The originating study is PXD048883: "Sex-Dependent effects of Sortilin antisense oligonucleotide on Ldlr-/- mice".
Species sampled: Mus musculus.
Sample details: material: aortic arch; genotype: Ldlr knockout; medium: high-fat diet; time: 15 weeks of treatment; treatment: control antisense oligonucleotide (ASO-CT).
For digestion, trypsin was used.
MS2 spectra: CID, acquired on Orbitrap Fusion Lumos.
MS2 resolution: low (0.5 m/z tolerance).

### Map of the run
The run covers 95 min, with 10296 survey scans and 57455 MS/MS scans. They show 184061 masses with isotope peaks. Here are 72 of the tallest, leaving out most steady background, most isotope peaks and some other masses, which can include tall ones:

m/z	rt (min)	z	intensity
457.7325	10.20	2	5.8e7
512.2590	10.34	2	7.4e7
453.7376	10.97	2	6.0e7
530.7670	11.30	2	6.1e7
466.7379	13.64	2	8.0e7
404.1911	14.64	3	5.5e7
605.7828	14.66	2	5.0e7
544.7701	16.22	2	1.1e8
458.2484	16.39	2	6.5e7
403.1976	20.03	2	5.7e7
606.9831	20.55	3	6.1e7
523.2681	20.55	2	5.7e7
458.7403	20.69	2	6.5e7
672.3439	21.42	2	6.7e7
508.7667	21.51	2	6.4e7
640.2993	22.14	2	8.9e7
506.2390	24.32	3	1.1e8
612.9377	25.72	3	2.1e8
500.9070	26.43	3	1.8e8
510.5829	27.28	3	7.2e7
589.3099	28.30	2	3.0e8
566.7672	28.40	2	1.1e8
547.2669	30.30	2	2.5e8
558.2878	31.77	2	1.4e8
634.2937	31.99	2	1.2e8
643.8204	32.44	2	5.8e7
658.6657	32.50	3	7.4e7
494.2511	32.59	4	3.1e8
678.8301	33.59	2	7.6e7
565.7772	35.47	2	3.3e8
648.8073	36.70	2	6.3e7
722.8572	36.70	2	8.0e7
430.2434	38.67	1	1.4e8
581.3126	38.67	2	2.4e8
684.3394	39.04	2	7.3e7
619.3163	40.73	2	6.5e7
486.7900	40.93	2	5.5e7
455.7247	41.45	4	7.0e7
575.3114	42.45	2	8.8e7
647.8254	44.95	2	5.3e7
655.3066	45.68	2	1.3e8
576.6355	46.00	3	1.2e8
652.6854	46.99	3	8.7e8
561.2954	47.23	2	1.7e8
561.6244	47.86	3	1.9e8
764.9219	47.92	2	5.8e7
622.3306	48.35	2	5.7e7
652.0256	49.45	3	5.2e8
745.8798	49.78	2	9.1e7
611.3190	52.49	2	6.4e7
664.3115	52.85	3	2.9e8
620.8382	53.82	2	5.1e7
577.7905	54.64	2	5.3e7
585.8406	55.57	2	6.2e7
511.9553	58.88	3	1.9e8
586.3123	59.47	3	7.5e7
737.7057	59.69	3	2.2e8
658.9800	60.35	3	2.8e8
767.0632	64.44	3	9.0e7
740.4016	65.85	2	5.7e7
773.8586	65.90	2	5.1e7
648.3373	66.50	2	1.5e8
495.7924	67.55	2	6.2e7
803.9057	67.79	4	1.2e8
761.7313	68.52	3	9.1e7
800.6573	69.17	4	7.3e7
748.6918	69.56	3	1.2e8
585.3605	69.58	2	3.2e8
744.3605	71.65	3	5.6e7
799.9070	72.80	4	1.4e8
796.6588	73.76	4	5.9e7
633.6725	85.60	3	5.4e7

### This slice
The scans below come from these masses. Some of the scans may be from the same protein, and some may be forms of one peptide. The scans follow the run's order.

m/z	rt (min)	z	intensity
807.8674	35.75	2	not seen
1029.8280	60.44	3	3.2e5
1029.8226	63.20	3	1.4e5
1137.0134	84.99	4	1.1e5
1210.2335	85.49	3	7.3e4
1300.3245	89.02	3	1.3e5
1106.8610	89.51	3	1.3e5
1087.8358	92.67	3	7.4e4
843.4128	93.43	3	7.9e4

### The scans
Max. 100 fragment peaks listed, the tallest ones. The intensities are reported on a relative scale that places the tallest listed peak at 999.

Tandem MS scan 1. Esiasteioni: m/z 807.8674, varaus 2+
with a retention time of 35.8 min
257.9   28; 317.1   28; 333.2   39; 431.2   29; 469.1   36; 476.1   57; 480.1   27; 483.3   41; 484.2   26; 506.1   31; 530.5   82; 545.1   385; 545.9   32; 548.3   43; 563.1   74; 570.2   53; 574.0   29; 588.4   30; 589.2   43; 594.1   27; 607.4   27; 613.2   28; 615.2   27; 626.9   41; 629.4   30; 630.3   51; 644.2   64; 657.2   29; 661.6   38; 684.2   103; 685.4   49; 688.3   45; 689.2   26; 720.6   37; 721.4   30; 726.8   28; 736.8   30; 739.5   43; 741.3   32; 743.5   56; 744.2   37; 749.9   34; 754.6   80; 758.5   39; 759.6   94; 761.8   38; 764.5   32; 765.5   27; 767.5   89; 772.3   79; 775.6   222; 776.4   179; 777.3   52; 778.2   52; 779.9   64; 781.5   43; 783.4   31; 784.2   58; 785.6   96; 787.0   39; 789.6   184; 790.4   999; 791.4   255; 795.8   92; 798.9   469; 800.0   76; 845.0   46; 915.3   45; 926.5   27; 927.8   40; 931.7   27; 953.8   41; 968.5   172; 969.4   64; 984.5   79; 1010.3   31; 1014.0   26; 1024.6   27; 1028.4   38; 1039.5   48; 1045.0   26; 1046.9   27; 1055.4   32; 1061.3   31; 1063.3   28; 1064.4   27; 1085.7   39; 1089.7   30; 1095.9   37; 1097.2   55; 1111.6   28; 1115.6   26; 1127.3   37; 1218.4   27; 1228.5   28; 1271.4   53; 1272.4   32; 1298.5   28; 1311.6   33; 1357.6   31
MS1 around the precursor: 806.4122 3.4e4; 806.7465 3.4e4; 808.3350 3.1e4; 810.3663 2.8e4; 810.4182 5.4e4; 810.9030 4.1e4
Top hit: QEELM(ox)GQVNTFM(ox)R (confidence 0.99)
From: Deoxyguanosine kinase, mitochondrial (Dguok, Q9QX60)
Peaks accounted for: 483.3 is b(4)-NH3 | 570.2 is y(4) | 630.3 is b(5)-NH3 | 684.2 is y(5) | 685.4 is y(5) 13C | 783.4 is y(6) | 798.9 is parent-H2O^2+ | 968.5 is y(8) | 969.4 is y(8) 13C | 1028.4 is b(9)-NH3 | 1115.6 is y(9) | 1228.5 is y(10) | 1357.6 is y(11)

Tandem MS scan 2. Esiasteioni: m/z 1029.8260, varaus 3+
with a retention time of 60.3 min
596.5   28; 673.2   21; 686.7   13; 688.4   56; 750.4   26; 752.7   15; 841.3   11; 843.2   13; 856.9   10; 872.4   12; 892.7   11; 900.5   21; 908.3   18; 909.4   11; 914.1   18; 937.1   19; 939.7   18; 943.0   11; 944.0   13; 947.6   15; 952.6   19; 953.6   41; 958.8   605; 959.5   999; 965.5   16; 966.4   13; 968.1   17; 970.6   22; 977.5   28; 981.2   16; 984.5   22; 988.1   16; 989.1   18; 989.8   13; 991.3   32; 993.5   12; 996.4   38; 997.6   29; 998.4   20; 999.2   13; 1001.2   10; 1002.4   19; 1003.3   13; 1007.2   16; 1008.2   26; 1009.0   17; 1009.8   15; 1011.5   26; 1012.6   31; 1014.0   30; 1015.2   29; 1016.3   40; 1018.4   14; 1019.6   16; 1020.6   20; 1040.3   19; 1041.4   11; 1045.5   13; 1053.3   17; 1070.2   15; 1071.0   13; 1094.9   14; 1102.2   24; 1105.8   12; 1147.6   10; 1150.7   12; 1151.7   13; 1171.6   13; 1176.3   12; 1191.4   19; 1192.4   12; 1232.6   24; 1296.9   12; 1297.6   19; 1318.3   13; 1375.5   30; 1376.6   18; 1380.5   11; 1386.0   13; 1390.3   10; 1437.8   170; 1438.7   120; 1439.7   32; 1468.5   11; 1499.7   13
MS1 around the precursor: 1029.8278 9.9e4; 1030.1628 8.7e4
Top hit: VLPGQQYVYVLHAN(deam)EPSPGEGDSNC(cam)VTR (confidence 0.50) / VLPGQQYVYVLHANEPSPGEGDSNC(cam)VTR selected as M+1 (confidence 0.25) / anything else (confidence 0.25)
Deamidation and a 13C precursor both add about 1 Da.
From: Ceruloplasmin (Cp, Q61147), if the peptide is right
Fragments explained for the first candidate: 596.5 is y(11)^2+ | 688.4 is y(13)^2+ | 959.5 is y(26)^3+ | 1011.5 is y(19)-H2O^2+ | 1102.2 is y(20)^2+ | 1375.5 is y(13) | 1376.6 is y(13) 13C | 1437.8 is y(26)^2+

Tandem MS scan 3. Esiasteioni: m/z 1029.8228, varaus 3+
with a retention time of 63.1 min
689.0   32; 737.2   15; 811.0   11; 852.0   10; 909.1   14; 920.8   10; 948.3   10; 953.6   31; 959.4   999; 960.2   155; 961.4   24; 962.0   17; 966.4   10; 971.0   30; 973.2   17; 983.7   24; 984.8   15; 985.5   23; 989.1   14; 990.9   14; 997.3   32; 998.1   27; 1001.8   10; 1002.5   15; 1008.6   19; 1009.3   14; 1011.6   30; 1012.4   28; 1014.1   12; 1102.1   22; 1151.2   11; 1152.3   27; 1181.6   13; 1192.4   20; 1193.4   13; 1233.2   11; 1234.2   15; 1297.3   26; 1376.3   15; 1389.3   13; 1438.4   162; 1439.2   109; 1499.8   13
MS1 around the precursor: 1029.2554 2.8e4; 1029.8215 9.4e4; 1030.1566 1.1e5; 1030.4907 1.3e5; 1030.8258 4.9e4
Top hit: VLPGQQYVYVLHANEPSPGEGDSN(deam)C(cam)VTR (confidence 0.40) / anything else (confidence 0.60)
From: Ceruloplasmin (Cp, Q61147), if the peptide is right
Peaks accounted for: 689.0 is y(13)^2+ | 959.4 is y(26)^3+ | 971.0 is y(18)^2+ | 997.3 is b(18)^2+ | 1011.6 is y(19)-H2O^2+ | 1102.1 is y(20)^2+ | 1192.4 is y(11) | 1193.4 is y(11) 13C | 1297.3 is y(23)^2+ | 1438.4 is y(26)^2+

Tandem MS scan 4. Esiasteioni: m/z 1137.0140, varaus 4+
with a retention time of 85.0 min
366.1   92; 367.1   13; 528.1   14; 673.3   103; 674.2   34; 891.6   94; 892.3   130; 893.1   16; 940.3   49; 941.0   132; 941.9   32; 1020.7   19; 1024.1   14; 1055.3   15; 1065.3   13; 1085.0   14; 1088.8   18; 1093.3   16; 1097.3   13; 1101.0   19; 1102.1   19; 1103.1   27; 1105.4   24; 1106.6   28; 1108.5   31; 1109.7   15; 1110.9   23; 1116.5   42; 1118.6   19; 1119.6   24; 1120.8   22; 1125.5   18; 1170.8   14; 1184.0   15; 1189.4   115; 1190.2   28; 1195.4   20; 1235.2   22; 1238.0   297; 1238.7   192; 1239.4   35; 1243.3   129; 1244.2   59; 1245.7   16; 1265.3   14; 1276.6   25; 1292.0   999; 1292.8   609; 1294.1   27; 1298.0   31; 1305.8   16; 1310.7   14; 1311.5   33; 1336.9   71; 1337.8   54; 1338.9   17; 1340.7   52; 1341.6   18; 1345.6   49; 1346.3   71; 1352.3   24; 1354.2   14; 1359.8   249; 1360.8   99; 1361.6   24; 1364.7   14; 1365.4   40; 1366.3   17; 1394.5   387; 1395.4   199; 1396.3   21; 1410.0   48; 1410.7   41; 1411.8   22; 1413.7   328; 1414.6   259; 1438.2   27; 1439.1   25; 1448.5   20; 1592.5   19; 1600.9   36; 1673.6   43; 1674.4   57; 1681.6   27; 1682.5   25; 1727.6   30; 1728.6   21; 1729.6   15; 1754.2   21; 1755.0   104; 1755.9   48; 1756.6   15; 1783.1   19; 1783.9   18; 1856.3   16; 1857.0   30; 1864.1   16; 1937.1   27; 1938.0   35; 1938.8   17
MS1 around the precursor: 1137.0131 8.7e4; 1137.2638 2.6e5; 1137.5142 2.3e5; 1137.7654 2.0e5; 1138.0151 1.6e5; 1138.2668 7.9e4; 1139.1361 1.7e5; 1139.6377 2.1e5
Top hit: no peptide assigned

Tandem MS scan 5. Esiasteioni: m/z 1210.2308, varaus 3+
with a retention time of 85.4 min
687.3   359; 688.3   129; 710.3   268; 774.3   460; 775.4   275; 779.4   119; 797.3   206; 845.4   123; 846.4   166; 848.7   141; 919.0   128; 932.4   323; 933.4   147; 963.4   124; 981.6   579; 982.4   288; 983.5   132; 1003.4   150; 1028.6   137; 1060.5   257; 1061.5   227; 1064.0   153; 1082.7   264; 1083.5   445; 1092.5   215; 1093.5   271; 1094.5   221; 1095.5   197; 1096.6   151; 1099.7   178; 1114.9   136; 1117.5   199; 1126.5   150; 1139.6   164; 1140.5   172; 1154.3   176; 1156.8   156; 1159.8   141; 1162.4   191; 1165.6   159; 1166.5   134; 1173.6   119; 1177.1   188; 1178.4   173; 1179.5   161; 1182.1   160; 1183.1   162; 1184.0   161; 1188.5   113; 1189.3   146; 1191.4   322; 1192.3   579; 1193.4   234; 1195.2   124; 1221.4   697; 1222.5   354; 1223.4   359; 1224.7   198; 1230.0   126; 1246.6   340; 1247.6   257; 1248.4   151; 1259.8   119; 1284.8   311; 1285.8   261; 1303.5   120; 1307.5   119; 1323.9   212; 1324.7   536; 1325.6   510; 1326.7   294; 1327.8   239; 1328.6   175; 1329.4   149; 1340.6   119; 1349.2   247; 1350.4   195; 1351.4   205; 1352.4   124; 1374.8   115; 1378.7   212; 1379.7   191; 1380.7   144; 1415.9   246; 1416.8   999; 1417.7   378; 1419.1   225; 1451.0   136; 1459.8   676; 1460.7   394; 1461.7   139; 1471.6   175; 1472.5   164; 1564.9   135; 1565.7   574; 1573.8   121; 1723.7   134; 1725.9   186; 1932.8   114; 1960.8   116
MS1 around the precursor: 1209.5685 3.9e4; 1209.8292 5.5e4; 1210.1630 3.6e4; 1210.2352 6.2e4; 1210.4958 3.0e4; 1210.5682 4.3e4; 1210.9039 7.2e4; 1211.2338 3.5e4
Top hit: SEPWPLSPSPPAPSAASDASGPYGN(deam)FGASASPWAASR (confidence 0.35) / SEPWPLSPSPPAPSAASDASGPYGNFGASASPWAASR selected as M+1 (confidence 0.25) / anything else (confidence 0.40)
Deamidation and a 13C precursor both add about 1 Da.
From: LEM domain-containing protein 2 (Lemd2, Q6DVA0), if the peptide is right
Fragments explained for the first candidate: 687.3 is y(6) | 688.3 is y(6) 13C | 710.3 is b(6) | 774.3 is y(7) | 775.4 is y(7) 13C | 779.4 is b(7)-H2O | 797.3 is b(7) | 845.4 is y(8) | 932.4 is y(9) | 933.4 is y(9) 13C | 963.4 is b(9)-H2O | 1003.4 is y(10) | 1060.5 is y(11) | 1154.3 is b(24)^2+ | 1192.3 is y(25)^2+ | 1246.6 is b(12) | 1247.6 is b(12) 13C | 1284.8 is b(26)^2+ | 1324.7 is y(28)^2+ | 1349.2 is b(28)^2+ | 1416.8 is y(30)^2+ | 1471.6 is b(31)^2+ | 1565.7 is y(33)^2+ | 1932.8 is b(20)

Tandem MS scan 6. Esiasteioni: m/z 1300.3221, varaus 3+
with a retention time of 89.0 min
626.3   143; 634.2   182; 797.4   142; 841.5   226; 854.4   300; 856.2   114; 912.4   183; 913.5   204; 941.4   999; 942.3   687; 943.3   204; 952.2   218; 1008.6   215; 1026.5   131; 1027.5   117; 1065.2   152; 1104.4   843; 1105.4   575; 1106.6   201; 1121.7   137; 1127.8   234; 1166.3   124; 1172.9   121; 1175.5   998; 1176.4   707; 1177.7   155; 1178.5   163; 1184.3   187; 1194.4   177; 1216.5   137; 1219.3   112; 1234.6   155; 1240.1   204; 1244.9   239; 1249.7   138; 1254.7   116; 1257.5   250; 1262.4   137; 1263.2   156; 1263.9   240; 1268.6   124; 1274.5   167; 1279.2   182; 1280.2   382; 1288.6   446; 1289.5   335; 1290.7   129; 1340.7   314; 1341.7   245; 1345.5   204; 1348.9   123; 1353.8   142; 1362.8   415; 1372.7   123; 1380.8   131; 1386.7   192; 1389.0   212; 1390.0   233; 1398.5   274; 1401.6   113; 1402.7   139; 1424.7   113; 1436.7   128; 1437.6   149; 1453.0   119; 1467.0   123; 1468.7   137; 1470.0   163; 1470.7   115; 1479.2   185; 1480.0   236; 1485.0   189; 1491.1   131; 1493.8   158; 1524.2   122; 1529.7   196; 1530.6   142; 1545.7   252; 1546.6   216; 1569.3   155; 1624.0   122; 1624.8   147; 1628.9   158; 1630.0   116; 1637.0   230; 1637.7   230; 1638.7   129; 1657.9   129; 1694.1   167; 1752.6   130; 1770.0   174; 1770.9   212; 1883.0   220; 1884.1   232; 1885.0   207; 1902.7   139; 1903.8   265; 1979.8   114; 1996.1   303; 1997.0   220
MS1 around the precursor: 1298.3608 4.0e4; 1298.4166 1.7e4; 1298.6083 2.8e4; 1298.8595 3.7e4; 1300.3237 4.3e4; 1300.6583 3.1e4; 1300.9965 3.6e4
Top hit: ALTQVLSQANTGGVQ(deam)STLLLNNEGSLLAYSGYGDTDAR (confidence 0.45) / ALTQVLSQANTGGVQSTLLLN(deam)NEGSLLAYSGYGDTDAR (confidence 0.15) / ALTQVLSQANTGGVQSTLLLNN(deam)EGSLLAYSGYGDTDAR (confidence 0.15) / ALTQVLSQAN(deam)TGGVQSTLLLNNEGSLLAYSGYGDTDAR (confidence 0.10) / anything else (confidence 0.15)
These differ only in where the modification sits.
From: Ragulator complex protein LAMTOR2 (Lamtor2, Q9JHS3)
Fragments explained for the first candidate: 626.3 is b(6) | 634.2 is y(6) | 797.4 is y(7) | 841.5 is b(8) | 854.4 is y(8) | 912.4 is b(9) | 941.4 is y(9) | 942.3 is y(9) 13C | 1008.6 is y(19)^2+ or b(10)-H2O | 1026.5 is b(10) | 1065.2 is y(20)^2+ | 1104.4 is y(10) | 1105.4 is y(10) 13C | 1121.7 is y(21)^2+ | 1175.5 is y(11) | 1176.4 is y(11) 13C | 1177.7 is b(23)^2+ | 1249.7 is b(25)^2+ | 1280.2 is y(24)^2+ | 1288.6 is y(12) | 1289.5 is y(12) 13C | 1340.7 is b(14) | 1341.7 is b(14) 13C | 1362.8 is b(27)^2+ | 1386.7 is y(27)^2+ | 1398.5 is b(28)^2+ | 1401.6 is y(13) | 1437.6 is y(28)^2+ | 1480.0 is b(29)^2+ | 1529.7 is y(30)^2+ | 1545.7 is y(15) | 1546.6 is y(15) 13C | 1657.9 is b(17) | 1694.1 is y(33)^2+ | 1770.0 is b(35)^2+ | 1770.9 is b(18)

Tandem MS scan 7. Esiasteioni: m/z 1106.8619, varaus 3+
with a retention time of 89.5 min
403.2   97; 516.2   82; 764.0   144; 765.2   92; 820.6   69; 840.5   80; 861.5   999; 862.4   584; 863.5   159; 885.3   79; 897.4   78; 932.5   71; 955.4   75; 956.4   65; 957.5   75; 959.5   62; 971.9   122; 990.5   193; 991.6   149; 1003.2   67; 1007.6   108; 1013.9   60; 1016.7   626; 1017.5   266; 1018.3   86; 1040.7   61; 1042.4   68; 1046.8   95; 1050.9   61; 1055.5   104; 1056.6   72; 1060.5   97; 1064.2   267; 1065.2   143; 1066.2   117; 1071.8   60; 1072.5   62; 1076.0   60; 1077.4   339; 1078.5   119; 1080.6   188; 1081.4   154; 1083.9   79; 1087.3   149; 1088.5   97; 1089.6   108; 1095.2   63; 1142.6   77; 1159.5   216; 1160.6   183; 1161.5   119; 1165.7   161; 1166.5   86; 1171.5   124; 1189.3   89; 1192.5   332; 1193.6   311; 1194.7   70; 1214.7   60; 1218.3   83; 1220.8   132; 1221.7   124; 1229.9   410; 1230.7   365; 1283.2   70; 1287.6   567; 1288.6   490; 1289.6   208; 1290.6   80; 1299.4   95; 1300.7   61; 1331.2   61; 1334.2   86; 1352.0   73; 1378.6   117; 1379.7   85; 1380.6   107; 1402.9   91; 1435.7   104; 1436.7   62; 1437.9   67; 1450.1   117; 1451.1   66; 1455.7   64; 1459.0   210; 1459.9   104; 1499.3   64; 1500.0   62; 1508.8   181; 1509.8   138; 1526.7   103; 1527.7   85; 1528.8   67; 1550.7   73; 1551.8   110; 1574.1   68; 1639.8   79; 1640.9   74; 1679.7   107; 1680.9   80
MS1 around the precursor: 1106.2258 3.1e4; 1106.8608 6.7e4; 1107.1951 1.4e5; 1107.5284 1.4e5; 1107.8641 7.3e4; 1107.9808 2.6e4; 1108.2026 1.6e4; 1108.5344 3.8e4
Top hit: no confident match

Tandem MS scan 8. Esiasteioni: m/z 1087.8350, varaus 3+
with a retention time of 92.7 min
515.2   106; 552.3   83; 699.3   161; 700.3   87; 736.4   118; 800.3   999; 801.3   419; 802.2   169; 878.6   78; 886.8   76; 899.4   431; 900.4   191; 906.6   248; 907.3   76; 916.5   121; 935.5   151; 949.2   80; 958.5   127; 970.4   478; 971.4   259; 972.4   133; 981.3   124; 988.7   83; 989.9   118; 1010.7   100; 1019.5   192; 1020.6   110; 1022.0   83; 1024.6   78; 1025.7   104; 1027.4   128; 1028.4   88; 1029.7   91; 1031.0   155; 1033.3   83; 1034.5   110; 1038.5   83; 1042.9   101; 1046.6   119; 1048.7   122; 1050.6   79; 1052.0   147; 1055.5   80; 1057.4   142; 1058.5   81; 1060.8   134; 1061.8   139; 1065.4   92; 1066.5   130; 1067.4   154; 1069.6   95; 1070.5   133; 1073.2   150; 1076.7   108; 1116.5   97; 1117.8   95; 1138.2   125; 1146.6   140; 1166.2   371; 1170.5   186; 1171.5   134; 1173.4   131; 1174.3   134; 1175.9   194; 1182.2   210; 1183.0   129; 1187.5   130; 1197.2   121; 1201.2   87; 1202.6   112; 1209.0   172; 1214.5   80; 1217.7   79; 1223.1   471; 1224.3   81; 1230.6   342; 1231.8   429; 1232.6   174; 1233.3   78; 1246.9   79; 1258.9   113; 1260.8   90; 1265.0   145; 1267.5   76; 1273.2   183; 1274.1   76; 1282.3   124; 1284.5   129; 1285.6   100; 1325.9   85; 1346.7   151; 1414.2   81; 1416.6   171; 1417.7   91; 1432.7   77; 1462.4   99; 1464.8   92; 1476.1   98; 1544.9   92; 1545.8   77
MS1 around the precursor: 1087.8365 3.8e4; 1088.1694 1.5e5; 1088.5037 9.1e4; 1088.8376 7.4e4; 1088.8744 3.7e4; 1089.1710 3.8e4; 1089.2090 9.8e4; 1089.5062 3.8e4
Top hit: KMDLIDLEDETIDAEVM(ox)NSLAVTM(ox)DDFR (confidence 0.90)
From: Transitional endoplasmic reticulum ATPase (Vcp, Q01853)
Peaks accounted for: 552.3 is y(4) | 699.3 is y(5) | 700.3 is y(5) 13C | 800.3 is y(6) | 801.3 is y(6) 13C | 899.4 is y(7) | 900.4 is y(7) 13C | 958.5 is b(8) | 970.4 is y(8) | 971.4 is y(8) 13C | 989.9 is b(17)^2+ | 1046.6 is b(18)^2+ | 1055.5 is b(9)-H2O | 1146.6 is b(20)^2+ | 1170.5 is y(10) | 1171.5 is y(10) 13C | 1182.2 is b(21)^2+ | 1202.6 is b(10) | 1231.8 is b(22)^2+ | 1267.5 is y(11)-NH3 | 1282.3 is b(23)^2+ | 1284.5 is y(11) | 1416.6 is b(12) | 1417.7 is b(12) 13C

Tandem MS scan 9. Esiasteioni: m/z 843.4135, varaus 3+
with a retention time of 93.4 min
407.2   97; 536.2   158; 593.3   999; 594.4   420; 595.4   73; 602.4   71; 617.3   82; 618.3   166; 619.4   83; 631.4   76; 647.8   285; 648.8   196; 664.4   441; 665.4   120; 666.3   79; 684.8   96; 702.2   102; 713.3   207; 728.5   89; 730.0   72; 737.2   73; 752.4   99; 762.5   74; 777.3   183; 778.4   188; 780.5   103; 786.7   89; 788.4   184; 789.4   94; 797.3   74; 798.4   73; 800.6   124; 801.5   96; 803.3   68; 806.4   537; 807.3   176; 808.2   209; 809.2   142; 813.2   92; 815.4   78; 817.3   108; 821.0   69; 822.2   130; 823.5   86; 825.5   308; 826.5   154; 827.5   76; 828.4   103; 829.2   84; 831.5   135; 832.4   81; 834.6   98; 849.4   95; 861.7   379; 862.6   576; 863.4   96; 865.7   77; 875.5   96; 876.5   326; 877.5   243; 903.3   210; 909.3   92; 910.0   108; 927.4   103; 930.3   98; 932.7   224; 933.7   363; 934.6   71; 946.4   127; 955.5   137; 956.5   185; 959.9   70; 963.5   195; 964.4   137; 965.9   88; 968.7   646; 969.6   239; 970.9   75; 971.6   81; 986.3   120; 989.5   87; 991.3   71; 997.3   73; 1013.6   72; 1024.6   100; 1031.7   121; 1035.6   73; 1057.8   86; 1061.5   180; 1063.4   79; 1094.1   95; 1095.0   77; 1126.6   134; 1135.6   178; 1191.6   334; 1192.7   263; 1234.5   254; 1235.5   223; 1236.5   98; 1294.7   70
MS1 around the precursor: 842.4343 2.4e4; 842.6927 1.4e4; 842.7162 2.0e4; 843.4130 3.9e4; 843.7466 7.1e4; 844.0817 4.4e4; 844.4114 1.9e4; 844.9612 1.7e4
Top hit: GQ(deam)GVYLGMPGC(cam)LPAYDALAGEFIK (confidence 0.35) / anything else (confidence 0.65)
From: Endoplasmic reticulum resident protein 29 (Erp29, P57759), if the peptide is right
Peaks accounted for: 407.2 is y(3) | 536.2 is y(4) | 593.3 is y(5) | 594.4 is y(5) 13C | 602.4 is b(6)-NH3 | 647.8 is y(12)^2+ | 664.4 is y(6) | 665.4 is y(6) 13C | 702.2 is b(14)^2+ | 777.3 is y(7) | 813.2 is y(15)^2+ | 861.7 is y(16)^2+ | 876.5 is b(17)^2+ | 955.5 is y(18)^2+ | 963.5 is y(9) | 964.4 is y(9) 13C | 968.7 is b(19)^2+ | 997.3 is b(20)^2+ | 1061.5 is b(21)^2+ | 1126.6 is y(10) | 1191.6 is b(23)^2+ | 1234.5 is b(12) | 1235.5 is b(12) 13C | 1294.7 is y(12)

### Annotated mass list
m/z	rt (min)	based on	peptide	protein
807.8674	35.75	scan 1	QEELM(ox)GQVNTFM(ox)R	Dguok
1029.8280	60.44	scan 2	VLPGQQYVYVLHAN(deam)EPSPGEGDSNC(cam)VTR (uncertain)	Cp, if the peptide is right
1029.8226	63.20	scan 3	VLPGQQYVYVLHANEPSPGEGDSN(deam)C(cam)VTR (only a guess)	Cp, if the peptide is right
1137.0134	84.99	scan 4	not assigned	-
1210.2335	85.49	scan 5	SEPWPLSPSPPAPSAASDASGPYGN(deam)FGASASPWAASR (only a guess)	Lemd2, if the peptide is right
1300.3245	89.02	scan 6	ALTQVLSQANTGGVQ(deam)STLLLNNEGSLLAYSGYGDTDAR (site uncertain)	Lamtor2
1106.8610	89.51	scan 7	not assigned	-
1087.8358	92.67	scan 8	KMDLIDLEDETIDAEVM(ox)NSLAVTM(ox)DDFR	Vcp
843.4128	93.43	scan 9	GQ(deam)GVYLGMPGC(cam)LPAYDALAGEFIK (only a guess)	Erp29, if the peptide is right